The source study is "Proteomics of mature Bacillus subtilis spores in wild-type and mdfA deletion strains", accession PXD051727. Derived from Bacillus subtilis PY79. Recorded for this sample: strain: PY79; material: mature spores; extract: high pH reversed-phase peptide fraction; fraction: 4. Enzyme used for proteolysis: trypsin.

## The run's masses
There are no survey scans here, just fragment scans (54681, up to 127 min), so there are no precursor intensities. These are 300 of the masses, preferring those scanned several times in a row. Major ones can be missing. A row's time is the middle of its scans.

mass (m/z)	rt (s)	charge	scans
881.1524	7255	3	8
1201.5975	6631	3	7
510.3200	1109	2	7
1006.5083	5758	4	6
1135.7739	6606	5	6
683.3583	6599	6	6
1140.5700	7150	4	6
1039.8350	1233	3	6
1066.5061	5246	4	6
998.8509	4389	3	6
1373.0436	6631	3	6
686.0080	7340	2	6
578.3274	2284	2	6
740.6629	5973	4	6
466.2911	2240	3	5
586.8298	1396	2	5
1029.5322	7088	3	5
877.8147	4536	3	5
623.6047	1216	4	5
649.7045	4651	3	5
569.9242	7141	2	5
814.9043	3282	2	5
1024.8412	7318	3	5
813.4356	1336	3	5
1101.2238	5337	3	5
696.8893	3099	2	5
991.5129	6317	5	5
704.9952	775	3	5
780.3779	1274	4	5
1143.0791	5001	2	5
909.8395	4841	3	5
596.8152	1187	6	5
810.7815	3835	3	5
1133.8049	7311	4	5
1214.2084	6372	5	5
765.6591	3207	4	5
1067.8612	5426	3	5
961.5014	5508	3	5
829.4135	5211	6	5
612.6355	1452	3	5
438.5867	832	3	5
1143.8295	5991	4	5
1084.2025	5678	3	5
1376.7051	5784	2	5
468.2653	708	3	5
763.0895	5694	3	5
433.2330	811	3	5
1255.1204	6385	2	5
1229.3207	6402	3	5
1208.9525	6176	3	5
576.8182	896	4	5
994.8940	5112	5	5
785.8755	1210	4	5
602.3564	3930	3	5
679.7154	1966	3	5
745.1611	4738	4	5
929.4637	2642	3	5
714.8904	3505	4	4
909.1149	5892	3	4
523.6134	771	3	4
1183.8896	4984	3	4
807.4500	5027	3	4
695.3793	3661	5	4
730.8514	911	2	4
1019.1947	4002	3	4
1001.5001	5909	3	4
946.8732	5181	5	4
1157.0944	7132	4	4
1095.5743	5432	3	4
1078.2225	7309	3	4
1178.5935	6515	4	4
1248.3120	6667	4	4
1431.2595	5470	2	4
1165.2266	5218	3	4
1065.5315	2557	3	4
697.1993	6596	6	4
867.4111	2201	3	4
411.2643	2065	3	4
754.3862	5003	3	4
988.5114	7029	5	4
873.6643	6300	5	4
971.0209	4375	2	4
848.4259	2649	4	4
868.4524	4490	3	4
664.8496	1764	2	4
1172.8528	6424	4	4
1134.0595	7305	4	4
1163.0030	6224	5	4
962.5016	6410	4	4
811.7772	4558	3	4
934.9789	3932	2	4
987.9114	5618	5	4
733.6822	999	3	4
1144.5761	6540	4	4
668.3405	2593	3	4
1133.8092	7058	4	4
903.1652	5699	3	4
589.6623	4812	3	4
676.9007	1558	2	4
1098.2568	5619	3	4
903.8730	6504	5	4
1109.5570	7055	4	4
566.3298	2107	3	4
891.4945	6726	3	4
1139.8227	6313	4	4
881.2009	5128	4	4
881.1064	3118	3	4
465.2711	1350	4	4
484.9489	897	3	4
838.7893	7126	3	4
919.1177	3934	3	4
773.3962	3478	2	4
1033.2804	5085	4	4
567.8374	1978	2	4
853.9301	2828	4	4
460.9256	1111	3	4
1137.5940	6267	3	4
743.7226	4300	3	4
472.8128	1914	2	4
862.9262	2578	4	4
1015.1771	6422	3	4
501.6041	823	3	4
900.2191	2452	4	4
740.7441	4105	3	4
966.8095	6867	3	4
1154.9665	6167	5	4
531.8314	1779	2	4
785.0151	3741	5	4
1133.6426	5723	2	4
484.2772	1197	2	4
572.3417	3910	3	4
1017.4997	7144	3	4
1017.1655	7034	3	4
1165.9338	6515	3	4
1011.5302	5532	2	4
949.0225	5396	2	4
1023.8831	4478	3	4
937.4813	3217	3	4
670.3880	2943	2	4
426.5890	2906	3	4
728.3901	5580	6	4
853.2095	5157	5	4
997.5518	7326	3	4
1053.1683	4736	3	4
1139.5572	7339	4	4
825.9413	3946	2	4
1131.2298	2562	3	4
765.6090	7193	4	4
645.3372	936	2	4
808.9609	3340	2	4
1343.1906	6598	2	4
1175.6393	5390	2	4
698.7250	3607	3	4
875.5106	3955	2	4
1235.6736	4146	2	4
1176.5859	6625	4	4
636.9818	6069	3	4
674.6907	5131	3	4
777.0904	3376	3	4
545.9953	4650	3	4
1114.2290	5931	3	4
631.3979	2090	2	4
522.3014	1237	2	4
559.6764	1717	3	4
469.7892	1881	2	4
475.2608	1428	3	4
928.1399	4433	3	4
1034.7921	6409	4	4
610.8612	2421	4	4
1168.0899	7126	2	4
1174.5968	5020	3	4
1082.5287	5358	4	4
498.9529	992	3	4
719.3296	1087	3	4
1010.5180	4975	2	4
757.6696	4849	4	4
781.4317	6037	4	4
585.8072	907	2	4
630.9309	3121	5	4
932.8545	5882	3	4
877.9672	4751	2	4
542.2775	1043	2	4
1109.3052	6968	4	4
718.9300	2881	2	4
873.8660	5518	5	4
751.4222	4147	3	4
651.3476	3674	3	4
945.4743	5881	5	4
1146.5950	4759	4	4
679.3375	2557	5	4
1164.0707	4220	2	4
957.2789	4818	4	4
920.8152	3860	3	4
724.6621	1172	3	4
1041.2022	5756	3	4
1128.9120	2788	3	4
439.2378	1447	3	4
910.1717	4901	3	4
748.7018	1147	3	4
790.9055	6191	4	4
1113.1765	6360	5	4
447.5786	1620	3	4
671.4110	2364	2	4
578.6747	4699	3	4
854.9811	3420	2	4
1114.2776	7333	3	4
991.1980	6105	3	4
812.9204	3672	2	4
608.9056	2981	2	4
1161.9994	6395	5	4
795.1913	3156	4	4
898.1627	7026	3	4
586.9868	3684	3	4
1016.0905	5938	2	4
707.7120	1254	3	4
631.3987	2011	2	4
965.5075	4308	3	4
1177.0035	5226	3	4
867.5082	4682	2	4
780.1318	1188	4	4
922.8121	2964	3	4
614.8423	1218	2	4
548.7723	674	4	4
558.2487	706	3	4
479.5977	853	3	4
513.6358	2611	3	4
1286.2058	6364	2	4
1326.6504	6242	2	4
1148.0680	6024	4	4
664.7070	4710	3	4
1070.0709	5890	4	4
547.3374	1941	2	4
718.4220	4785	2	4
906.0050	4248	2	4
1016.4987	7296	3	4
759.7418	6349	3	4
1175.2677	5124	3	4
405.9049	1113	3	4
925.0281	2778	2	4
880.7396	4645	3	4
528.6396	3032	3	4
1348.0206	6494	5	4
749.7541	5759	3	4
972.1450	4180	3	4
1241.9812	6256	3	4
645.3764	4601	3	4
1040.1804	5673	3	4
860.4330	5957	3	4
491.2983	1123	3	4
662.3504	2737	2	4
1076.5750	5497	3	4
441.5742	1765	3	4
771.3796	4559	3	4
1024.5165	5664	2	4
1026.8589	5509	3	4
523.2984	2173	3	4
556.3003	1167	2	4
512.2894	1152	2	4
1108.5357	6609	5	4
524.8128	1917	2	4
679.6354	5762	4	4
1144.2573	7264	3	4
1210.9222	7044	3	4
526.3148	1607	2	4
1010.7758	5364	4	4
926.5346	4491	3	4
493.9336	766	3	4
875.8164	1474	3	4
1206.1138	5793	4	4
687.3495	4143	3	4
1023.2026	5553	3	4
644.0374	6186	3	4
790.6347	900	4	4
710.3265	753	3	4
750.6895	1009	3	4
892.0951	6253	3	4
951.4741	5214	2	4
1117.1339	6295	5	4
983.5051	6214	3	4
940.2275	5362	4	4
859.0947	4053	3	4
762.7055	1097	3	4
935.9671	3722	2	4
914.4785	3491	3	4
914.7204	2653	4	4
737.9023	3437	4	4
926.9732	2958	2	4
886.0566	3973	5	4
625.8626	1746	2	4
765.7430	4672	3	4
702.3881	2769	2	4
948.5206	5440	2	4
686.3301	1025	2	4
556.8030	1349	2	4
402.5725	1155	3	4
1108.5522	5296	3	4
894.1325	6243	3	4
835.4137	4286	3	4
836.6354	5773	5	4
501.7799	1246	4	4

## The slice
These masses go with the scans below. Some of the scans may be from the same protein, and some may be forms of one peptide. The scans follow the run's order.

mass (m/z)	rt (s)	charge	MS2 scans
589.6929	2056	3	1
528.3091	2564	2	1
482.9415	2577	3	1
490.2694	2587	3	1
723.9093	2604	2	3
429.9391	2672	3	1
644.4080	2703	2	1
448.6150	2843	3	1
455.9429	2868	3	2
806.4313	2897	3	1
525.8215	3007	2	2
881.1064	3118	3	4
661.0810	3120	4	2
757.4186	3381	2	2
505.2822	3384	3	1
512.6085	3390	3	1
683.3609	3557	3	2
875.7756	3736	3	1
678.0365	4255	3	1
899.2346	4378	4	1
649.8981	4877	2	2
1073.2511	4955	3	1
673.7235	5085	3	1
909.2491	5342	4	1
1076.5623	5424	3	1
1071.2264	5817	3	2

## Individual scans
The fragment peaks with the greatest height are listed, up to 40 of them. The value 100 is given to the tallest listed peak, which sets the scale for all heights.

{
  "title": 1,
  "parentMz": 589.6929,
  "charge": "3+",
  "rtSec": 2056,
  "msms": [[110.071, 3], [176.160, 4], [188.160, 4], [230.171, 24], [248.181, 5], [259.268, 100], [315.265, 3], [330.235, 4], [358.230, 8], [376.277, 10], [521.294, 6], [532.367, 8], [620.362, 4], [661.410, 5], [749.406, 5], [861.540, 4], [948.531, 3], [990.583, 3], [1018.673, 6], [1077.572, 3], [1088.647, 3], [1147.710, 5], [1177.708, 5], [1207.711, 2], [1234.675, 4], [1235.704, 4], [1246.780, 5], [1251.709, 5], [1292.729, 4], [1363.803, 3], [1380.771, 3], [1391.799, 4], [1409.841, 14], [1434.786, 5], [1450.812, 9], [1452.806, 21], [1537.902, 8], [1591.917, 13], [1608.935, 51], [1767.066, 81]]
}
Peptide: (+229.16)-QYVEK(+229.16)EGVK(+229.16) 99%
From: Uncharacterized oxidoreductase YhxC (yhxC, P40397)
What each peak is:
| m/z | ion |
|---|---|
| 376.277 | y1 |
| 532.367 | y3 |
| 661.410 | y4 |
| 1018.673 | y5 |
| 1147.710 | y6 |
| 1246.780 | y7 |
| 1409.841 | y8 |
| 358.230 | b1 |
| 521.294 | b2 |
| 620.362 | b3 |
| 749.406 | b4 |
| 1235.704 | b6 |
| 1292.729 | b7 |
| 1391.799 | b8 |
| 1088.647 | b5-H2O |
| 330.235 | a1 |
| 1207.711 | a6 |
| 1363.803 | a8 |
| 1767.066 | precursor |
| 230.171 | cleaved tag |

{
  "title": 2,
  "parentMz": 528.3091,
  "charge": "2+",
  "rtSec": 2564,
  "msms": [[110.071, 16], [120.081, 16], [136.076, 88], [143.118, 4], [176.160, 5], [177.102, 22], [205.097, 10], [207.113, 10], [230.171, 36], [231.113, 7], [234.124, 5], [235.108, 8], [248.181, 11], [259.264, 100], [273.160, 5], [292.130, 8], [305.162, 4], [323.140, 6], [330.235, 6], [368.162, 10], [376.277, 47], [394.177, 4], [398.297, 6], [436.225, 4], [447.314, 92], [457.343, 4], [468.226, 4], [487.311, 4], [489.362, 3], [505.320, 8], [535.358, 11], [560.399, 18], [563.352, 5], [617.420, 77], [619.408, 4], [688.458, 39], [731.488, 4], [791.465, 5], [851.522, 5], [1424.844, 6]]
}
Peptide: GFYAGIAK(+229.16) 99%
From: Polyamine aminopropyltransferase (speE, P70998)
What each peak is:
| m/z | ion |
|---|---|
| 376.277 | y1 |
| 447.314 | y2 |
| 560.399 | y3 |
| 617.420 | y4 |
| 688.458 | y5 |
| 851.522 | y6 |
| 205.097 | b2 |
| 368.162 | b3 |
| 177.102 | a2 |
| 207.113 | internal-YA-CO |
| 235.108 | internal-YA |
| 292.130 | internal-YAG |
| 120.081 | imm(F) |
| 136.076 | imm(Y) |
| 230.171 | cleaved tag |

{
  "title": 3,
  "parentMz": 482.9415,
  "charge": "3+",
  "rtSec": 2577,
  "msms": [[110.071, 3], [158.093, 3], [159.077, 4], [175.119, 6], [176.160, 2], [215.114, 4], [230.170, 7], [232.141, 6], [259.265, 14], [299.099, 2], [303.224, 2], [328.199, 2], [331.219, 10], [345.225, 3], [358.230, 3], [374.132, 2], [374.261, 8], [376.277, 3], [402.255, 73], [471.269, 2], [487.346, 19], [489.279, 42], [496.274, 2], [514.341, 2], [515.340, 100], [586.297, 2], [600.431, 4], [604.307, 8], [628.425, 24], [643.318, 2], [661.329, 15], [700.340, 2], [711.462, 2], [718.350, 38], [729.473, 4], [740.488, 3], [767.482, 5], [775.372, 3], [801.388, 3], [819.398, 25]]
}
Peptide: (+229.16)-TAIITGGDSGIGR 98%
From: Uncharacterized oxidoreductase YhxC (yhxC, P40397)
What each peak is:
| m/z | ion |
|---|---|
| 175.119 | y1 |
| 232.141 | y2 |
| 345.225 | y3 |
| 489.279 | y5 |
| 604.307 | y6 |
| 661.329 | y7 |
| 718.350 | y8 |
| 819.398 | y9 |
| 331.219 | b1 |
| 402.255 | b2 |
| 515.340 | b3 |
| 628.425 | b4 |
| 729.473 | b5 |
| 158.093 | y1-NH3 |
| 215.114 | y2-NH3 |
| 328.199 | y3-NH3 |
| 471.269 | y5-H2O |
| 586.297 | y6-H2O |
| 643.318 | y7-H2O |
| 700.340 | y8-H2O |
| 801.388 | y9-H2O |
| 711.462 | b5-H2O |
| 303.224 | a1 |
| 374.261 | a2 |
| 487.346 | a3 |
| 600.431 | a4 |
| 159.077 | internal-TG |
| 230.170 | cleaved tag |

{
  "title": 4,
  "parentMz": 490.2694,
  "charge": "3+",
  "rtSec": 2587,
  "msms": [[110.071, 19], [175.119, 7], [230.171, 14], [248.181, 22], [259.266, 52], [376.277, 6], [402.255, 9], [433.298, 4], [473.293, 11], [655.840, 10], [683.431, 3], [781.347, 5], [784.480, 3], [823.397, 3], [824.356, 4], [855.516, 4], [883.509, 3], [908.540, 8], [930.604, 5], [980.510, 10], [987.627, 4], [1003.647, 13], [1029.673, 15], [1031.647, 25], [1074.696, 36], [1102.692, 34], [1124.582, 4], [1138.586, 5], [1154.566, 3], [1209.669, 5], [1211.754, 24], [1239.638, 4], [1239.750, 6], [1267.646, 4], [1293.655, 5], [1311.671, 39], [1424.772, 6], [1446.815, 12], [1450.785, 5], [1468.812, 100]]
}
Peptide: (+229.16)-TAIITGGDSGIGR and a sodium ion in place of a proton (+21.982 Da), position not fixed by the fragments 40%
From: Uncharacterized oxidoreductase YhxC (yhxC, P40397), if the peptide is right
What each peak is:
| m/z | ion |
|---|---|
| 175.119 | y1 |
| 1138.586 | y12 |
| 402.255 | b2 |
| 980.510 | b8 |
| 1124.582 | b10 |
| 824.356 | y9-NH3 |
| 230.171 | cleaved tag |

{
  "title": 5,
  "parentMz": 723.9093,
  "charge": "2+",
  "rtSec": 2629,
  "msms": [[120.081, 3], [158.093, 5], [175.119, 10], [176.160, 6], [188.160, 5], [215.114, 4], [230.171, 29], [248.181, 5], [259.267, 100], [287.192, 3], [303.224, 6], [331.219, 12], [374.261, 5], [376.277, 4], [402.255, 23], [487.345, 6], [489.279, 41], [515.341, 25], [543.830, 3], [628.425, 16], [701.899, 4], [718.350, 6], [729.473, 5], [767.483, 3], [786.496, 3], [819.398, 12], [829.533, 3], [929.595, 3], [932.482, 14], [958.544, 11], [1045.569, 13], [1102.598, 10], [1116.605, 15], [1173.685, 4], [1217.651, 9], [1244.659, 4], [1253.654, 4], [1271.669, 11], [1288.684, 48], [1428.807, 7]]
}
Same neutral mass as scan 3, at another charge. Recurring here: scan 3's b2, b3, b4, b5, y1, y5, y8 and y9.
Peptide: (+229.16)-TAIITGGDSGIGR 99%
From: Uncharacterized oxidoreductase YhxC (yhxC, P40397)
What each peak is:
| m/z | ion |
|---|---|
| 175.119 | y1 |
| 489.279 | y5 |
| 718.350 | y8 |
| 819.398 | y9 |
| 932.482 | y10 |
| 1116.605 | y12 |
| 331.219 | b1 |
| 402.255 | b2 |
| 515.341 | b3 |
| 628.425 | b4 |
| 729.473 | b5 |
| 786.496 | b6 |
| 958.544 | b8 |
| 1045.569 | b9 |
| 1102.598 | b10 |
| 158.093 | y1-NH3 |
| 215.114 | y2-NH3 |
| 303.224 | a1 |
| 374.261 | a2 |
| 487.345 | a3 |
| 230.171 | cleaved tag |

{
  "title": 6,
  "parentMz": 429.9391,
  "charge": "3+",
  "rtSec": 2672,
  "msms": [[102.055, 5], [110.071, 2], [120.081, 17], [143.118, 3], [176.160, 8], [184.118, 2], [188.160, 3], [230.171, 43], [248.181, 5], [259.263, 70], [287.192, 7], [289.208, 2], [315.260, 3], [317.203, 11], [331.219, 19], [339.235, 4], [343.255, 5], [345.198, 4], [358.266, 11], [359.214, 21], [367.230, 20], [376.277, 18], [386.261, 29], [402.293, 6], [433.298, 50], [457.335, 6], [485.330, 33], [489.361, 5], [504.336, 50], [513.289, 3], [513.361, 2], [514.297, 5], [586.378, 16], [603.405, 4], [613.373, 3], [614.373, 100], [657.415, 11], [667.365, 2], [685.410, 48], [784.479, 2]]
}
Peptide: (+229.16)-GVVEAVAGK(+229.16) 99%
From: Deoxyribose-phosphate aldolase (deoC, P39121)
What each peak is:
| m/z | ion |
|---|---|
| 376.277 | y1 |
| 433.298 | y2 |
| 504.336 | y3 |
| 603.405 | y4 |
| 287.192 | b1 |
| 386.261 | b2 |
| 485.330 | b3 |
| 614.373 | b4 |
| 685.410 | b5 |
| 784.479 | b6 |
| 586.378 | y4-NH3 |
| 657.415 | y5-NH3 |
| 358.266 | a2 |
| 457.335 | a3 |
| 102.055 | imm(E) |
| 230.171 | cleaved tag |

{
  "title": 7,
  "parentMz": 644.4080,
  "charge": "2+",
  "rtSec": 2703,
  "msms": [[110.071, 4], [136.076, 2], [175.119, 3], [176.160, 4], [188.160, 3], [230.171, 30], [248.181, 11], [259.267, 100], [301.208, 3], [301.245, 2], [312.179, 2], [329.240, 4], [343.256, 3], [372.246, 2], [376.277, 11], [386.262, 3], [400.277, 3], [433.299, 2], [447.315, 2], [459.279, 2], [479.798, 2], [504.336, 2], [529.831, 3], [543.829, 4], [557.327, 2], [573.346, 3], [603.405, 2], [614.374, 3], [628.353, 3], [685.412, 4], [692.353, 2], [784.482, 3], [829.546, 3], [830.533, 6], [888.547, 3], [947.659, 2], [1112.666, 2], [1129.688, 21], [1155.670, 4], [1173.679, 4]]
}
Same neutral mass as scan 6, in a different charge state. Recurring here: scan 6's b2, b4, b5, b6, y1, y2, y3 and y4.
Peptide: (+229.16)-GVVEAVAGK(+229.16) 85%
From: Deoxyribose-phosphate aldolase (deoC, P39121)
What each peak is:
| m/z | ion |
|---|---|
| 376.277 | y1 |
| 433.299 | y2 |
| 504.336 | y3 |
| 603.405 | y4 |
| 386.262 | b2 |
| 614.374 | b4 |
| 685.412 | b5 |
| 784.482 | b6 |
| 230.171 | cleaved tag |

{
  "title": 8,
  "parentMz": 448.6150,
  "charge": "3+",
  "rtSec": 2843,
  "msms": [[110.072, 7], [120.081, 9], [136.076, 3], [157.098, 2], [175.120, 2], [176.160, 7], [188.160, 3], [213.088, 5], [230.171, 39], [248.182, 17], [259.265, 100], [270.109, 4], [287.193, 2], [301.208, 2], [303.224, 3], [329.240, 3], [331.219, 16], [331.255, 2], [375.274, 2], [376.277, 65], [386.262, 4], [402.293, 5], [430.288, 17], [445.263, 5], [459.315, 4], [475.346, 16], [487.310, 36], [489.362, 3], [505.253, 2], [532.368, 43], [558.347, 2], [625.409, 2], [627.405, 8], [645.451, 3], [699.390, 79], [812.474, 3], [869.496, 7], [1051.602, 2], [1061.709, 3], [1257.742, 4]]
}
Peptide: (+229.16)-TVGPDIGVK(+229.16) 99%
From: Deoxyribose-phosphate aldolase (deoC, P39121)
What each peak is:
| m/z | ion |
|---|---|
| 376.277 | y1 |
| 475.346 | y2 |
| 532.368 | y3 |
| 645.451 | y4 |
| 331.219 | b1 |
| 430.288 | b2 |
| 487.310 | b3 |
| 699.390 | b5 |
| 812.474 | b6 |
| 869.496 | b7 |
| 303.224 | a1 |
| 402.293 | a2 |
| 459.315 | a3 |
| 157.098 | internal-VG |
| 213.088 | internal-PD |
| 270.109 | internal-GPD |
| 230.171 | cleaved tag |

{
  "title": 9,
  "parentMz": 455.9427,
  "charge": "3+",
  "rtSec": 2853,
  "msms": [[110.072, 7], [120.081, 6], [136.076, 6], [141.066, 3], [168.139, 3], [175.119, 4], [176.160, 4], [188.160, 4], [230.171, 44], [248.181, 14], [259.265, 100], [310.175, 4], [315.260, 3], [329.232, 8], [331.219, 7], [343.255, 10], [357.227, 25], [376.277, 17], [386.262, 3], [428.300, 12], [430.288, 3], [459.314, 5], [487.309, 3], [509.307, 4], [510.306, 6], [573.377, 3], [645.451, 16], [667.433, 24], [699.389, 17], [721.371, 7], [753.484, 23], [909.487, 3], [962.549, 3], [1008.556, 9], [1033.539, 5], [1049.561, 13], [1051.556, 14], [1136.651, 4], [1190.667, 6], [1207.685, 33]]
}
Peptide: (+229.16)-TVGPDIGVK(+229.16), carrying a sodium ion in place of a proton (+21.982 Da) at an undetermined site 40%
From: Deoxyribose-phosphate aldolase (deoC, P39121), if the peptide is right
What each peak is:
| m/z | ion |
|---|---|
| 376.277 | y1 |
| 645.451 | y4 |
| 331.219 | b1 |
| 430.288 | b2 |
| 487.309 | b3 |
| 721.371 | b5 |
| 459.314 | a3 |
| 230.171 | cleaved tag |

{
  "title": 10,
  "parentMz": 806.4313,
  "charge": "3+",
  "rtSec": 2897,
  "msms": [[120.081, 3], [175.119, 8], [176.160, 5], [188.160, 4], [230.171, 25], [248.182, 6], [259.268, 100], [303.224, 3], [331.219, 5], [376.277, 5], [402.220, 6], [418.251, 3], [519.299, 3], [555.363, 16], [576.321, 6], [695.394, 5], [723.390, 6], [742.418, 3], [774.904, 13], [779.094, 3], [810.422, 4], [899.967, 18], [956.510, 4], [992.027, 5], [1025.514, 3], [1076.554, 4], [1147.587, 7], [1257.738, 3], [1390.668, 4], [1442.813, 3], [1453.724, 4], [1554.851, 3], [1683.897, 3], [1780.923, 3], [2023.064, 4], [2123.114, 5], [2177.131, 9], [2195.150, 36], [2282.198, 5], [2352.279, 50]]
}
Peptide: (+229.16)-TSTGFSTGGATK(+229.16)EDIALM(+15.99)R 99%
From: Deoxyribose-phosphate aldolase (deoC, P39121)
What each peak is:
| m/z | ion |
|---|---|
| 175.119 | y1 |
| 331.219 | b1 |
| 418.251 | b2 |
| 519.299 | b3 |
| 576.321 | b4 |
| 723.390 | b5 |
| 810.422 | b6 |
| 1025.514 | b9 |
| 1554.851 | b12 |
| 1683.897 | b13 |
| 899.967 | b14^2 |
| 956.510 | b15^2 |
| 992.027 | b16^2 |
| 555.363 | y5-CH4SO |
| 1257.738 | y9-CH4SO |
| 1442.813 | y12-CH4SO |
| 2023.064 | y18-CH4SO |
| 1780.923 | b14-H2O |
| 303.224 | a1 |
| 695.394 | a5 |
| 120.081 | imm(F) |
| 230.171 | cleaved tag |

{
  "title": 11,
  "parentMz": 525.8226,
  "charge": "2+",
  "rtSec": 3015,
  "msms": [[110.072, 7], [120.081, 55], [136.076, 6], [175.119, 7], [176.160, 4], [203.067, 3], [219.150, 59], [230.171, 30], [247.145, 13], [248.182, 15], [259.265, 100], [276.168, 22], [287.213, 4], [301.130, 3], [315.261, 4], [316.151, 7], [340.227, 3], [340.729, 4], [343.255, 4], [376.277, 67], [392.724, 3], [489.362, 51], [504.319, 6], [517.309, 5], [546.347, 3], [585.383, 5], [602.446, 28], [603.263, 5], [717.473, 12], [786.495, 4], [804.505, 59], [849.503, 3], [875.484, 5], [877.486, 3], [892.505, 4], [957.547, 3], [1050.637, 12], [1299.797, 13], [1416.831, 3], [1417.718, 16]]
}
Peptide: FVSDLIK(+229.16) 99%
From: Polyamine aminopropyltransferase (speE, P70998)
What each peak is:
| m/z | ion |
|---|---|
| 376.277 | y1 |
| 489.362 | y2 |
| 602.446 | y3 |
| 717.473 | y4 |
| 804.505 | y5 |
| 247.145 | b2 |
| 786.495 | y5-H2O |
| 219.150 | a2 |
| 517.309 | precursor-NH3^2 |
| 1050.637 | precursor |
| 203.067 | internal-SD |
| 316.151 | internal-SDL |
| 120.081 | imm(F) |
| 230.171 | cleaved tag |

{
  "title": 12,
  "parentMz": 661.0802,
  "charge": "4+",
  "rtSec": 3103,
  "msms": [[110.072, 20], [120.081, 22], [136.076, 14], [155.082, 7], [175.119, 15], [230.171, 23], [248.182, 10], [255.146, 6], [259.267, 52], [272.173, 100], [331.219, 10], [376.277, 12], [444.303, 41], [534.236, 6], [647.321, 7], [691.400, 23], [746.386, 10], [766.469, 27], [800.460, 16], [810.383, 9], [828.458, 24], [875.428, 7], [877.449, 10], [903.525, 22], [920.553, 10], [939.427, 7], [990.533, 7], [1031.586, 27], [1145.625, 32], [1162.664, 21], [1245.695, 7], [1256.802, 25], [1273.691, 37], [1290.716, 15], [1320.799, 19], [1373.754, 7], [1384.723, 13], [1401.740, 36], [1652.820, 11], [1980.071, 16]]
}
Peptide: (+229.16)-TLPPQHQNQQPGFEYLM(+15.99)DPR 99%
From: Uncharacterized oxidoreductase YhxC (yhxC, P40397)
What each peak is:
| m/z | ion |
|---|---|
| 175.119 | y1 |
| 272.173 | y2 |
| 534.236 | y4 |
| 647.321 | y5 |
| 810.383 | y6 |
| 939.427 | y7 |
| 331.219 | b1 |
| 444.303 | b2 |
| 766.469 | b5 |
| 903.525 | b6 |
| 1031.586 | b7 |
| 1145.625 | b8 |
| 1273.691 | b9 |
| 1401.740 | b10 |
| 255.146 | y2-NH3 |
| 746.386 | y6-CH4SO |
| 875.428 | y7-CH4SO |
| 1384.723 | b10-NH3 |
| 1245.695 | a9 |
| 1373.754 | a10 |
| 155.082 | internal-PG |
| 110.072 | imm(H) |
| 120.081 | imm(F) |
| 136.076 | imm(Y) |
| 230.171 | cleaved tag |

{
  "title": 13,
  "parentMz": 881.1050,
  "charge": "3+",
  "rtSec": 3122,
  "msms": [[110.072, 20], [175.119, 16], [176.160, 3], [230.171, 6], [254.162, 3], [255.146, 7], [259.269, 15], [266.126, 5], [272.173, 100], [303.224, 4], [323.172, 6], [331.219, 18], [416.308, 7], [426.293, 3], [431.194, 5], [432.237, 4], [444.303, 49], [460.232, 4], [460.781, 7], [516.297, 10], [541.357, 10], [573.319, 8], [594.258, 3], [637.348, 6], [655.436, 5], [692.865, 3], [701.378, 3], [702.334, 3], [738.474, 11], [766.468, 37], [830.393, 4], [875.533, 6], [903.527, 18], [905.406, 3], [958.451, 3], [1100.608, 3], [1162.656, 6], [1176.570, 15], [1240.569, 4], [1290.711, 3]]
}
The same neutral mass as scan 12, at another charge and at about the same time. The peaks in common include that scan's b1, b2, b5, b6, y1 and y2.
Peptide: (+229.16)-TLPPQHQNQQPGFEYLM(+15.99)DPR 95%
From: Uncharacterized oxidoreductase YhxC (yhxC, P40397)
What each peak is:
| m/z | ion |
|---|---|
| 175.119 | y1 |
| 272.173 | y2 |
| 1240.569 | y10 |
| 331.219 | b1 |
| 444.303 | b2 |
| 541.357 | b3 |
| 766.468 | b5 |
| 903.527 | b6 |
| 516.297 | b7^2 |
| 573.319 | b8^2 |
| 637.348 | b9^2 |
| 701.378 | b10^2 |
| 254.162 | y2-H2O |
| 255.146 | y2-NH3 |
| 426.293 | b2-H2O |
| 692.865 | b10-NH3^2 |
| 1176.570 | b18-H2O^2 |
| 303.224 | a1 |
| 416.308 | a2 |
| 738.474 | a5 |
| 875.533 | a6 |
| 266.126 | internal-QH |
| 323.172 | internal-PPQ |
| 431.194 | internal-PGFE |
| 460.232 | internal-PPQH |
| 594.258 | internal-PGFEY |
| 702.334 | internal-PPQHQN |
| 110.072 | imm(H) |
| 230.171 | cleaved tag |

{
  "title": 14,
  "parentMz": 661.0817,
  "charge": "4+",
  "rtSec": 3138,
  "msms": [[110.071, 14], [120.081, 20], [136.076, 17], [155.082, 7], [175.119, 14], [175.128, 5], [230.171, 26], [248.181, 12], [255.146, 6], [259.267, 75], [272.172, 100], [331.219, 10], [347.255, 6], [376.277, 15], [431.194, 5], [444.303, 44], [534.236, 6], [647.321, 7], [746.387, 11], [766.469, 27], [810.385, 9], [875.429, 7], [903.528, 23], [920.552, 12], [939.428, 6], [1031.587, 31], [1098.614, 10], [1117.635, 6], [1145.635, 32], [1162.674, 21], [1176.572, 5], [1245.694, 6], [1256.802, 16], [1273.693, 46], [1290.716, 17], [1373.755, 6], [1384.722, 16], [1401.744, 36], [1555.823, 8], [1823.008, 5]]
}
Same neutral mass as scan 13, at another charge and at about the same time. Shared peaks include scan 13's b1, b2, b5, b6, y1 and y2.
Peptide: (+229.16)-TLPPQHQNQQPGFEYLM(+15.99)DPR 99%
From: Uncharacterized oxidoreductase YhxC (yhxC, P40397)
What each peak is:
| m/z | ion |
|---|---|
| 175.119 | y1 |
| 272.172 | y2 |
| 534.236 | y4 |
| 647.321 | y5 |
| 810.385 | y6 |
| 939.428 | y7 |
| 331.219 | b1 |
| 444.303 | b2 |
| 766.469 | b5 |
| 903.528 | b6 |
| 1031.587 | b7 |
| 1145.635 | b8 |
| 1273.693 | b9 |
| 1401.744 | b10 |
| 1555.823 | b12 |
| 255.146 | y2-NH3 |
| 746.387 | y6-CH4SO |
| 875.429 | y7-CH4SO |
| 1384.722 | b10-NH3 |
| 1176.572 | b18-H2O^2 |
| 1117.635 | a8 |
| 1245.694 | a9 |
| 1373.755 | a10 |
| 155.082 | internal-PG |
| 431.194 | internal-PGFE |
| 110.071 | imm(H) |
| 120.081 | imm(F) |
| 136.076 | imm(Y) |
| 230.171 | cleaved tag |

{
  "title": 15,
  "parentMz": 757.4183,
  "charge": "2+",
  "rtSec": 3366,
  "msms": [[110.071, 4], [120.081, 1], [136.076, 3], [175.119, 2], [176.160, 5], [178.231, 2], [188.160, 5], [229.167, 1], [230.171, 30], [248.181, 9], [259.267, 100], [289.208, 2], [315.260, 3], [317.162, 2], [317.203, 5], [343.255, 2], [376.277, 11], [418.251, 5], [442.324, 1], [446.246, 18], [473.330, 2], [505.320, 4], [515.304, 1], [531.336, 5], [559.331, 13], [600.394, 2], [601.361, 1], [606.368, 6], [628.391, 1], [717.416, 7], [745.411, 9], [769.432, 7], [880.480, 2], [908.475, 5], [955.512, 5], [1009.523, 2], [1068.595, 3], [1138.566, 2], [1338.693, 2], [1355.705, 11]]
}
Peptide: (+229.16)-SELWYTEK(+229.16) 99%
From: Polyamine aminopropyltransferase (speE, P70998)
What each peak is:
| m/z | ion |
|---|---|
| 376.277 | y1 |
| 505.320 | y2 |
| 606.368 | y3 |
| 769.432 | y4 |
| 955.512 | y5 |
| 1068.595 | y6 |
| 317.203 | b1 |
| 446.246 | b2 |
| 559.331 | b3 |
| 745.411 | b4 |
| 908.475 | b5 |
| 1009.523 | b6 |
| 1138.566 | b7 |
| 289.208 | a1 |
| 418.251 | a2 |
| 531.336 | a3 |
| 717.416 | a4 |
| 880.480 | a5 |
| 136.076 | imm(Y) |
| 230.171 | cleaved tag |

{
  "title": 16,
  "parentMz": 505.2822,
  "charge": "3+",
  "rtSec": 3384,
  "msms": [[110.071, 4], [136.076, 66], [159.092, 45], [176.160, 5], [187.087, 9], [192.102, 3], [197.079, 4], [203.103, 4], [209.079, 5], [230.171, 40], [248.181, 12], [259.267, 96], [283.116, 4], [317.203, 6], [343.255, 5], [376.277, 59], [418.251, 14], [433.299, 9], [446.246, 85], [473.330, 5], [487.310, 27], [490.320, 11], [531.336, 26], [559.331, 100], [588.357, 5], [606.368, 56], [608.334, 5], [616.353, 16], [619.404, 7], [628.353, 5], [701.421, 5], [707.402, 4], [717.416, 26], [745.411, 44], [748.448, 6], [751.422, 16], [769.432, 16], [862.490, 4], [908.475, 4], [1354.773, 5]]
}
Same neutral mass as scan 15, in a different charge state and at about the same time. The peaks in common include that scan's b1, b2, b3, b4, b5, y1, y3 and y4.
Peptide: (+229.16)-SELWYTEK(+229.16) 99%
From: Polyamine aminopropyltransferase (speE, P70998)
What each peak is:
| m/z | ion |
|---|---|
| 376.277 | y1 |
| 606.368 | y3 |
| 769.432 | y4 |
| 317.203 | b1 |
| 446.246 | b2 |
| 559.331 | b3 |
| 745.411 | b4 |
| 908.475 | b5 |
| 487.310 | y2-H2O |
| 588.357 | y3-H2O |
| 751.422 | y4-H2O |
| 418.251 | a2 |
| 531.336 | a3 |
| 717.416 | a4 |
| 136.076 | imm(Y) |
| 159.092 | imm(W) |
| 230.171 | cleaved tag |

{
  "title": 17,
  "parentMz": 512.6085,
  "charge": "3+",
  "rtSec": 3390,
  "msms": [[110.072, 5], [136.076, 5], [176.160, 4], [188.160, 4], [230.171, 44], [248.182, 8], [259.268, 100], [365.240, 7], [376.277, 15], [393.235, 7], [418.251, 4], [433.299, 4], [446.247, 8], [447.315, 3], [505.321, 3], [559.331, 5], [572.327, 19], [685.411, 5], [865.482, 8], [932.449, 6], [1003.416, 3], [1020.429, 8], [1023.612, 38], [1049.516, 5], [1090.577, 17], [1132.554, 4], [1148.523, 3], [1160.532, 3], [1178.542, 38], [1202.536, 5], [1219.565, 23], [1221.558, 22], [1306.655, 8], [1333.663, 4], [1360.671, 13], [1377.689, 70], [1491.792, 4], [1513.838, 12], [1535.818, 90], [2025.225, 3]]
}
Peptide: unassigned

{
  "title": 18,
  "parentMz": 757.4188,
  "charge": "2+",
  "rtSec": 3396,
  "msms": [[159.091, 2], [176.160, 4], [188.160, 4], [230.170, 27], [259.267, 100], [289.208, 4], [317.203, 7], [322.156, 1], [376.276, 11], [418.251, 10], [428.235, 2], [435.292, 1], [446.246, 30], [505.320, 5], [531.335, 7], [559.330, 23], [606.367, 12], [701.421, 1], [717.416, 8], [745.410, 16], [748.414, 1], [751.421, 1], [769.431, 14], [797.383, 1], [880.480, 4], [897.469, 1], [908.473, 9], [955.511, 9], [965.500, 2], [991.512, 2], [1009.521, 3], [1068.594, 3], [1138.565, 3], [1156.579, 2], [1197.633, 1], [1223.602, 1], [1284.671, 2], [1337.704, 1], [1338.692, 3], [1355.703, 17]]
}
Same precursor as scan 15. Recurring here: scan 15's b6, b7, y1, y2, y3, y4, y5 and y6.
Peptide: (+229.16)-SELWYTEK(+229.16) 99%
From: Polyamine aminopropyltransferase (speE, P70998)
What each peak is:
| m/z | ion |
|---|---|
| 376.276 | y1 |
| 505.320 | y2 |
| 606.367 | y3 |
| 769.431 | y4 |
| 955.511 | y5 |
| 1068.594 | y6 |
| 1197.633 | y7 |
| 317.203 | b1 |
| 446.246 | b2 |
| 559.330 | b3 |
| 745.410 | b4 |
| 908.473 | b5 |
| 1009.521 | b6 |
| 1138.565 | b7 |
| 751.421 | y4-H2O |
| 428.235 | b2-H2O |
| 991.512 | b6-H2O |
| 289.208 | a1 |
| 418.251 | a2 |
| 531.335 | a3 |
| 717.416 | a4 |
| 880.480 | a5 |
| 748.414 | precursor-H2O^2 |
| 159.091 | imm(W) |
| 230.170 | cleaved tag |

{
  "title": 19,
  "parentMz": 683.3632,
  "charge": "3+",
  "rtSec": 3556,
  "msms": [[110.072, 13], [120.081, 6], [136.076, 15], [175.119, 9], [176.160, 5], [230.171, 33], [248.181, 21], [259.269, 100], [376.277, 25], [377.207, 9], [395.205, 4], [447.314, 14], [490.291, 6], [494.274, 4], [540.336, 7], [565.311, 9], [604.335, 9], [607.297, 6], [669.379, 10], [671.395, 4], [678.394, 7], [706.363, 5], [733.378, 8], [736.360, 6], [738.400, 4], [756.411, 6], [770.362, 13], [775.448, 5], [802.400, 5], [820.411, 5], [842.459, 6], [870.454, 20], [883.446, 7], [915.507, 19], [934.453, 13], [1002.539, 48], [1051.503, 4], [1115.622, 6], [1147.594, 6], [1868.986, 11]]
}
Peptide: (+229.16)-VDVQVDDGFM(+15.99)HIAK(+229.16) 60%
From: Polyamine aminopropyltransferase (speE, P70998), if the peptide is right
What each peak is:
| m/z | ion |
|---|---|
| 376.277 | y1 |
| 447.314 | y2 |
| 671.395 | b4 |
| 110.072 | imm(H) |
| 120.081 | imm(F) |
| 230.171 | cleaved tag |

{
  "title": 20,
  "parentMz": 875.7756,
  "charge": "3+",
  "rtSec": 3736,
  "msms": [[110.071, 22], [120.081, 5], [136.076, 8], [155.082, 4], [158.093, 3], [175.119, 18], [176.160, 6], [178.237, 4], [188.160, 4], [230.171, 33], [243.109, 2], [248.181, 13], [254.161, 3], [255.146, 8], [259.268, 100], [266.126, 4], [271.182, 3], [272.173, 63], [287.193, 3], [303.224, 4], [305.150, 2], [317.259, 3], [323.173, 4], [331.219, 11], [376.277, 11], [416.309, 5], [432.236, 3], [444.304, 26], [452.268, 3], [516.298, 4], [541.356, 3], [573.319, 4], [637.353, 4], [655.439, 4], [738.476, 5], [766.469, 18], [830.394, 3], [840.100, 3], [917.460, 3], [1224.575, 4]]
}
Compared with scan 12, the neutral mass is about 15.99 Da lighter. Recurring here: that scan's b1, b2, b5, y1 and y2.
Peptide: (+229.16)-TLPPQHQNQQPGFEYLMDPR 99%
From: Uncharacterized oxidoreductase YhxC (yhxC, P40397)
What each peak is:
| m/z | ion |
|---|---|
| 175.119 | y1 |
| 272.173 | y2 |
| 1224.575 | y10 |
| 331.219 | b1 |
| 444.304 | b2 |
| 541.356 | b3 |
| 766.469 | b5 |
| 452.268 | b6^2 |
| 516.298 | b7^2 |
| 573.319 | b8^2 |
| 637.353 | b9^2 |
| 158.093 | y1-NH3 |
| 254.161 | y2-H2O |
| 255.146 | y2-NH3 |
| 303.224 | a1 |
| 416.309 | a2 |
| 738.476 | a5 |
| 155.082 | internal-PG |
| 243.109 | internal-QN |
| 266.126 | internal-QH |
| 323.173 | internal-PPQ |
| 110.071 | imm(H) |
| 120.081 | imm(F) |
| 136.076 | imm(Y) |
| 230.171 | cleaved tag |

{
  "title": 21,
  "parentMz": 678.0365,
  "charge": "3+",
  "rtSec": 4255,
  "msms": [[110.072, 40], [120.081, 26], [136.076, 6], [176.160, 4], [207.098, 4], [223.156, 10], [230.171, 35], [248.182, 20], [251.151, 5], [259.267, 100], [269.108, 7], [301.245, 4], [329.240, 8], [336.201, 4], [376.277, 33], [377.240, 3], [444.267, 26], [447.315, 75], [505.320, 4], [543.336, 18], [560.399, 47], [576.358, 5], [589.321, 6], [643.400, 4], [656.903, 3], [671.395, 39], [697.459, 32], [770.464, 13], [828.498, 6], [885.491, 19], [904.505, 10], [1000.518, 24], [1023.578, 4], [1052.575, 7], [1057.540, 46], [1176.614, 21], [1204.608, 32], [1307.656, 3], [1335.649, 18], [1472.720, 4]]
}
Peptide: (+229.16)-VDVQVDDGFMHIAK(+229.16) 99%
From: Polyamine aminopropyltransferase (speE, P70998)
What each peak is:
| m/z | ion |
|---|---|
| 376.277 | y1 |
| 447.315 | y2 |
| 560.399 | y3 |
| 697.459 | y4 |
| 828.498 | y5 |
| 329.240 | b1 |
| 444.267 | b2 |
| 543.336 | b3 |
| 671.395 | b4 |
| 770.464 | b5 |
| 885.491 | b6 |
| 1000.518 | b7 |
| 1057.540 | b8 |
| 1204.608 | b9 |
| 1335.649 | b10 |
| 1472.720 | b11 |
| 301.245 | a1 |
| 643.400 | a4 |
| 1176.614 | a9 |
| 1307.656 | a10 |
| 223.156 | internal-HI-CO |
| 251.151 | internal-HI |
| 269.108 | internal-MH |
| 110.072 | imm(H) |
| 120.081 | imm(F) |
| 230.171 | cleaved tag |

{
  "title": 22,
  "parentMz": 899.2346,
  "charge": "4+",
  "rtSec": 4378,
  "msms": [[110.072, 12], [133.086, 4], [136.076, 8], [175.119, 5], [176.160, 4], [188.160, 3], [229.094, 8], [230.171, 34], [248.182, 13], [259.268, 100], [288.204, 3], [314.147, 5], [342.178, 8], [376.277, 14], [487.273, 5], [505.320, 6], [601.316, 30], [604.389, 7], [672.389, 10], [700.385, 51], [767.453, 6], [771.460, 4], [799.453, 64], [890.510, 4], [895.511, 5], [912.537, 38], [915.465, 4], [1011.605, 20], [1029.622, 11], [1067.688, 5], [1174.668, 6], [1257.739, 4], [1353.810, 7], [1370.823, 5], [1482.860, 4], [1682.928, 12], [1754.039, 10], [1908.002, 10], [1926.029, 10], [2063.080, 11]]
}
Peptide: (+229.16)-EGANVVIVYLNEHQDAEETK(+229.16)QYVEK(+229.16) as its M+1 isotope 95%
From: Uncharacterized oxidoreductase YhxC (yhxC, P40397)
What each peak is:
| m/z | ion |
|---|---|
| 376.277 | y1 |
| 505.320 | y2 |
| 604.389 | y3 |
| 767.453 | y4 |
| 895.511 | y5 |
| 1353.810 | y7 |
| 1482.860 | y8 |
| 1682.928 | y10 |
| 1926.029 | y12 |
| 2063.080 | y13 |
| 487.273 | b3 |
| 601.316 | b4 |
| 700.385 | b5 |
| 799.453 | b6 |
| 912.537 | b7 |
| 1011.605 | b8 |
| 1174.668 | b9 |
| 1908.002 | y12-H2O |
| 672.389 | a5 |
| 771.460 | a6 |
| 342.178 | internal-GANV |
| 110.072 | imm(H) |
| 136.076 | imm(Y) |
| 230.171 | cleaved tag |

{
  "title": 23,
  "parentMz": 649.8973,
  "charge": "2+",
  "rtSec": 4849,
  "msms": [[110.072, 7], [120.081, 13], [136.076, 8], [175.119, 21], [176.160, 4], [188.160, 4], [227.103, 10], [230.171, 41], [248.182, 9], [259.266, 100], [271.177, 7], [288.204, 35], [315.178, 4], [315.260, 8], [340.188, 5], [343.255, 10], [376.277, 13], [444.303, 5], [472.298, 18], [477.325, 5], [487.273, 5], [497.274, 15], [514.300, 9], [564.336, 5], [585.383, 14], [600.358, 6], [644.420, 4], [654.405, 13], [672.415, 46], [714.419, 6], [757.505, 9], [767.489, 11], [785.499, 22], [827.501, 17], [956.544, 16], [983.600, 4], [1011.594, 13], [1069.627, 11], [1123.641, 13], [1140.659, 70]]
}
Peptide: (+229.16)-LELSIPELR 99%
From: Transcription factor FapR (fapR, O34835)
What each peak is:
| m/z | ion |
|---|---|
| 175.119 | y1 |
| 288.204 | y2 |
| 514.300 | y4 |
| 714.419 | y6 |
| 827.501 | y7 |
| 956.544 | y8 |
| 343.255 | b1 |
| 472.298 | b2 |
| 585.383 | b3 |
| 672.415 | b4 |
| 785.499 | b5 |
| 1011.594 | b7 |
| 271.177 | y2-NH3 |
| 497.274 | y4-NH3 |
| 654.405 | b4-H2O |
| 767.489 | b5-H2O |
| 315.260 | a1 |
| 444.303 | a2 |
| 644.420 | a4 |
| 757.505 | a5 |
| 983.600 | a7 |
| 227.103 | internal-PE |
| 340.188 | internal-IPE |
| 230.171 | cleaved tag |

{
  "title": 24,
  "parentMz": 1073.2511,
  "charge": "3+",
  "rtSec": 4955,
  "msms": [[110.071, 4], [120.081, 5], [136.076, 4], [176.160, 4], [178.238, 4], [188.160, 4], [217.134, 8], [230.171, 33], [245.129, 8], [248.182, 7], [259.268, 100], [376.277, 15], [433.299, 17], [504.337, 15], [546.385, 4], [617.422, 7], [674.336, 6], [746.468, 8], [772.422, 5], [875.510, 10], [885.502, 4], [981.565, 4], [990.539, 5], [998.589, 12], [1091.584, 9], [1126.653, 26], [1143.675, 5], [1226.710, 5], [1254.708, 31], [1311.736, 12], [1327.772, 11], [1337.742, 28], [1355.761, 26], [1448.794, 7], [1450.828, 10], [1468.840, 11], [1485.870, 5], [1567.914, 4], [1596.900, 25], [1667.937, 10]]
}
Peptide: (+229.16)-ERQELLQQTIQATPFITDEELAGK(+229.16) as its M+1 isotope 98%
From: Transcription factor FapR (fapR, O34835)
What each peak is:
| m/z | ion |
|---|---|
| 376.277 | y1 |
| 433.299 | y2 |
| 504.337 | y3 |
| 617.422 | y4 |
| 746.468 | y5 |
| 875.510 | y6 |
| 990.539 | y7 |
| 1091.584 | y8 |
| 1448.794 | y11 |
| 772.422 | b4 |
| 885.502 | b5 |
| 998.589 | b6 |
| 1126.653 | b7 |
| 1254.708 | b8 |
| 1355.761 | b9 |
| 1468.840 | b10 |
| 1596.900 | b11 |
| 1667.937 | b12 |
| 981.565 | b6-NH3 |
| 1337.742 | b9-H2O |
| 1450.828 | b10-H2O |
| 1226.710 | a8 |
| 217.134 | internal-PF-CO |
| 245.129 | internal-PF |
| 120.081 | imm(F) |
| 230.171 | cleaved tag |

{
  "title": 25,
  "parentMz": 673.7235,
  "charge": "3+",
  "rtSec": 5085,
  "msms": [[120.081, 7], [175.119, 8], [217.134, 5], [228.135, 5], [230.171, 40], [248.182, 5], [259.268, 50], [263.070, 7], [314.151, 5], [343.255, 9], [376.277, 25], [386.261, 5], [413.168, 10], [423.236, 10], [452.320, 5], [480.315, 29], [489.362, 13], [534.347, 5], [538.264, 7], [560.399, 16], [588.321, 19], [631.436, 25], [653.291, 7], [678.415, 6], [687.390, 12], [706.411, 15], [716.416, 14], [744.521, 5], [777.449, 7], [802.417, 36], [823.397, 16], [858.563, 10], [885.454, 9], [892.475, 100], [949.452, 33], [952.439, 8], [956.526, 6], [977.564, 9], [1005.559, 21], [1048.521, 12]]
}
Peptide: (+229.16)-GATEVDM(+15.99)VINIAALK(+229.16) 99%
From: Deoxyribose-phosphate aldolase (deoC, P39121)
What each peak is:
| m/z | ion |
|---|---|
| 376.277 | y1 |
| 489.362 | y2 |
| 560.399 | y3 |
| 631.436 | y4 |
| 744.521 | y5 |
| 858.563 | y6 |
| 588.321 | b4 |
| 687.390 | b5 |
| 802.417 | b6 |
| 949.452 | b7 |
| 1048.521 | b8 |
| 885.454 | b7-CH4SO |
| 230.171 | cleaved tag |

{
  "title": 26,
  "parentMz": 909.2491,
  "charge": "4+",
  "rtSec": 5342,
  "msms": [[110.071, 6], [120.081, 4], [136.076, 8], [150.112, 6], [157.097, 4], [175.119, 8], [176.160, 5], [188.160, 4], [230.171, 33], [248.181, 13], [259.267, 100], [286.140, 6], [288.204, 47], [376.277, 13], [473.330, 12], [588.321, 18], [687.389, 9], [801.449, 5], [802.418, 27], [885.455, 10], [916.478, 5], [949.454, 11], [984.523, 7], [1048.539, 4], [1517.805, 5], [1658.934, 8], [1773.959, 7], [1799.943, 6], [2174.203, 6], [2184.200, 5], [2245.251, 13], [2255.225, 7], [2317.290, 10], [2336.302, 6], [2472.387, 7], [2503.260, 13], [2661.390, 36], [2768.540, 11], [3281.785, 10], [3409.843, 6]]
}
Peptide: (+229.16)-GATEVDM(+15.99)VINIAALK(+229.16)DK(+229.16)EDDVVEADIR as its M+1 isotope 90%
From: Deoxyribose-phosphate aldolase (deoC, P39121)
What each peak is:
| m/z | ion |
|---|---|
| 175.119 | y1 |
| 288.204 | y2 |
| 801.449 | y7 |
| 916.478 | y8 |
| 1517.805 | y11 |
| 2174.203 | y15 |
| 2245.251 | y16 |
| 2472.387 | y18 |
| 588.321 | b4 |
| 687.389 | b5 |
| 802.418 | b6 |
| 949.454 | b7 |
| 885.455 | b7-CH4SO |
| 984.523 | b8-CH4SO |
| 2768.540 | b20-CH4SO |
| 3281.785 | b25-CH4SO |
| 230.171 | cleaved tag |

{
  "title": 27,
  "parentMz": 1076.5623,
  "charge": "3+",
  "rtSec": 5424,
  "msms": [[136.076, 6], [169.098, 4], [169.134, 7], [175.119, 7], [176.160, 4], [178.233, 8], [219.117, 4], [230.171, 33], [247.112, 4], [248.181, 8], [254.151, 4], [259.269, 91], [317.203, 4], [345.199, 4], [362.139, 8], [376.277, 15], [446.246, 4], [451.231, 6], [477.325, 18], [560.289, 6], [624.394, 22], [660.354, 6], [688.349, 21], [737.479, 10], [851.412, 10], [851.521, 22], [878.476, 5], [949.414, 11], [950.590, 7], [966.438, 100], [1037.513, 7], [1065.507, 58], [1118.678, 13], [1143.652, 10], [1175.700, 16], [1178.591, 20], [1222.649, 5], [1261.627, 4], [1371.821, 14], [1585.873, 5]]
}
Peptide: (+229.16)-SENQYDVIM(+15.99)VDSTEPVGPAVNLFTK(+229.16) 90%
From: Polyamine aminopropyltransferase (speE, P70998)
What each peak is:
| m/z | ion |
|---|---|
| 376.277 | y1 |
| 477.325 | y2 |
| 624.394 | y3 |
| 737.479 | y4 |
| 851.521 | y5 |
| 950.590 | y6 |
| 1118.678 | y8 |
| 1175.700 | y9 |
| 1371.821 | y11 |
| 317.203 | b1 |
| 446.246 | b2 |
| 560.289 | b3 |
| 688.349 | b4 |
| 851.412 | b5 |
| 966.438 | b6 |
| 1065.507 | b7 |
| 1178.591 | b8 |
| 949.414 | b6-NH3 |
| 1261.627 | b9-CH4SO |
| 660.354 | a4 |
| 1037.513 | a7 |
| 169.098 | internal-PA |
| 219.117 | internal-M(+15.99)V-CO |
| 247.112 | internal-M(+15.99)V |
| 254.151 | internal-PVG |
| 362.139 | internal-M(+15.99)VD |
| 136.076 | imm(Y) |
| 230.171 | cleaved tag |

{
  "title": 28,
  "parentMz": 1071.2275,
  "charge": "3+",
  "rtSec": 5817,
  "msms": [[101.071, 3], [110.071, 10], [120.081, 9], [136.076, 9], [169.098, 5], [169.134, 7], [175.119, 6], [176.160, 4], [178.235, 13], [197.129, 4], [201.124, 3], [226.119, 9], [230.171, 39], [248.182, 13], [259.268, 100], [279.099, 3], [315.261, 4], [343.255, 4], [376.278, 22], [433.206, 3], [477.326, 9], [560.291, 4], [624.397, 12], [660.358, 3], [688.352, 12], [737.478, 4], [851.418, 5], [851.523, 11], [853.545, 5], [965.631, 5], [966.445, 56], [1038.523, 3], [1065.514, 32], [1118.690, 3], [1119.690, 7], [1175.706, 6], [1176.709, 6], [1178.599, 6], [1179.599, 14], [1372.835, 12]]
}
Compared with scan 27, this peptide measures about 16.00 Da lighter. Recurring here: scan 27's b8, y1, y2, y3, y4, y5, y8 and y9.
Peptide: (+229.16)-SENQYDVIMVDSTEPVGPAVNLFTK(+229.16) 99%
From: Polyamine aminopropyltransferase (speE, P70998)
What each peak is:
| m/z | ion |
|---|---|
| 376.278 | y1 |
| 477.326 | y2 |
| 624.397 | y3 |
| 737.478 | y4 |
| 851.523 | y5 |
| 1118.690 | y8 |
| 1175.706 | y9 |
| 560.291 | b3 |
| 688.352 | b4 |
| 851.418 | b5 |
| 966.445 | b6 |
| 1065.514 | b7 |
| 1178.599 | b8 |
| 660.358 | a4 |
| 169.098 | internal-PA |
| 169.134 | internal-PV-CO |
| 197.129 | internal-PV |
| 226.119 | internal-GPA |
| 279.099 | internal-YD |
| 101.071 | imm(Q) |
| 120.081 | imm(F) |
| 136.076 | imm(Y) |
| 230.171 | cleaved tag |
| 1176.709 | y9 iso1 |

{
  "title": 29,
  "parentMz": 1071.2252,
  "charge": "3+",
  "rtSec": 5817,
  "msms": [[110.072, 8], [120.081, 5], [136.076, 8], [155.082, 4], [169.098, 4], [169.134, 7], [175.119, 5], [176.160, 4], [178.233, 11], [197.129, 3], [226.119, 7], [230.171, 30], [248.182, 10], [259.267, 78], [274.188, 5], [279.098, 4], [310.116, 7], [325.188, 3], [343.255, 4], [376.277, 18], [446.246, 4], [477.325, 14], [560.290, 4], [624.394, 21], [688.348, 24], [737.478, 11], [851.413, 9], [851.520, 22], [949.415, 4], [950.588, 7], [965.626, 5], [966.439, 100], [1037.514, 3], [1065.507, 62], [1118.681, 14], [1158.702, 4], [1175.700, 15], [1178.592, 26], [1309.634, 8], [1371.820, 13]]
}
The same precursor as scan 28 and at about the same time. Recurring here: that scan's b8, y1, y2, y3, y4, y5, y8 and y9.
Peptide: (+229.16)-SENQYDVIMVDSTEPVGPAVNLFTK(+229.16) 99%
From: Polyamine aminopropyltransferase (speE, P70998)
What each peak is:
| m/z | ion |
|---|---|
| 376.277 | y1 |
| 477.325 | y2 |
| 624.394 | y3 |
| 737.478 | y4 |
| 851.520 | y5 |
| 950.588 | y6 |
| 1118.681 | y8 |
| 1175.700 | y9 |
| 1371.820 | y11 |
| 446.246 | b2 |
| 560.290 | b3 |
| 688.348 | b4 |
| 851.413 | b5 |
| 966.439 | b6 |
| 1065.507 | b7 |
| 1178.592 | b8 |
| 1309.634 | b9 |
| 949.415 | b6-NH3 |
| 1037.514 | a7 |
| 155.082 | internal-GP |
| 169.098 | internal-PA |
| 169.134 | internal-PV-CO |
| 197.129 | internal-PV |
| 226.119 | internal-GPA |
| 279.098 | internal-YD |
| 325.188 | internal-VGPA |
| 120.081 | imm(F) |
| 136.076 | imm(Y) |
| 230.171 | cleaved tag |

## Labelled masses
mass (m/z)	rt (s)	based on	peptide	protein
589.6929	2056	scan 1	(+229.16)-QYVEK(+229.16)EGVK(+229.16)	yhxC
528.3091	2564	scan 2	GFYAGIAK(+229.16)	speE
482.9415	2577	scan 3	(+229.16)-TAIITGGDSGIGR	yhxC
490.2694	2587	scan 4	(+229.16)-TAIITGGDSGIGR with a sodium ion in place of a proton (+21.982 Da) (unlocalised) (only a guess)	yhxC, if the peptide is right
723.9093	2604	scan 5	(+229.16)-TAIITGGDSGIGR	yhxC
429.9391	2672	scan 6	(+229.16)-GVVEAVAGK(+229.16)	deoC
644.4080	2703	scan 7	(+229.16)-GVVEAVAGK(+229.16)	deoC
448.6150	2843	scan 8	(+229.16)-TVGPDIGVK(+229.16)	deoC
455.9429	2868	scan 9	(+229.16)-TVGPDIGVK(+229.16) with a sodium ion in place of a proton (+21.982 Da); the site is not settled (only a guess)	deoC, if the peptide is right
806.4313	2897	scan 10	(+229.16)-TSTGFSTGGATK(+229.16)EDIALM(+15.99)R	deoC
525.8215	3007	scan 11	FVSDLIK(+229.16)	speE
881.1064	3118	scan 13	(+229.16)-TLPPQHQNQQPGFEYLM(+15.99)DPR	yhxC
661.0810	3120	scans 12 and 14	(+229.16)-TLPPQHQNQQPGFEYLM(+15.99)DPR	yhxC
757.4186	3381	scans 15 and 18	(+229.16)-SELWYTEK(+229.16)	speE
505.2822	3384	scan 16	(+229.16)-SELWYTEK(+229.16)	speE
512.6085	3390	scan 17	unassigned	-
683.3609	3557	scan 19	(+229.16)-VDVQVDDGFM(+15.99)HIAK(+229.16) (uncertain)	speE, if the peptide is right
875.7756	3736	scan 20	(+229.16)-TLPPQHQNQQPGFEYLMDPR	yhxC
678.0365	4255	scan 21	(+229.16)-VDVQVDDGFMHIAK(+229.16)	speE
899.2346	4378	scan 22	(+229.16)-EGANVVIVYLNEHQDAEETK(+229.16)QYVEK(+229.16) as its M+1 isotope	yhxC
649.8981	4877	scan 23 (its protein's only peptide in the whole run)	(+229.16)-LELSIPELR	fapR (rests on one peptide)
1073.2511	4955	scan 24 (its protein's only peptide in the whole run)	(+229.16)-ERQELLQQTIQATPFITDEELAGK(+229.16) as its M+1 isotope	fapR (rests on one peptide)
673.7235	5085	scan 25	(+229.16)-GATEVDM(+15.99)VINIAALK(+229.16)	deoC
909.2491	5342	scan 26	(+229.16)-GATEVDM(+15.99)VINIAALK(+229.16)DK(+229.16)EDDVVEADIR as its M+1 isotope	deoC
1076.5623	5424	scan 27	(+229.16)-SENQYDVIM(+15.99)VDSTEPVGPAVNLFTK(+229.16)	speE
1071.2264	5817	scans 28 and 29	(+229.16)-SENQYDVIMVDSTEPVGPAVNLFTK(+229.16)	speE

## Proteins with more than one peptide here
- Scans 1, 3, 5, 12, 13, 14, 20 and 22: 4 peptides of Uncharacterized oxidoreductase YhxC (yhxC, P40397). These scans cover residues 8-27, 43-55 and 64-92 of its 285 residues. Scan 4 may belong here too.
- Scans 2, 11, 15, 16, 18, 21, 27, 28 and 29: 5 peptides of Polyamine aminopropyltransferase (speE, P70998). These scans cover residues 2-9, 132-178 and 270-276 of its 276 residues. Scan 19 may belong here too.
- Scans 6, 7, 8, 10, 25 and 26: 5 peptides of Deoxyribose-phosphate aldolase (deoC, P39121). These scans cover residues 84-119, 153-171 and 173-181 of its 223 residues. Scan 9 may belong here too.
- Scans 23 and 24: 2 peptides of Transcription factor FapR (fapR, O34835). These scans cover residues 7-30 and 43-51 of its 188 residues.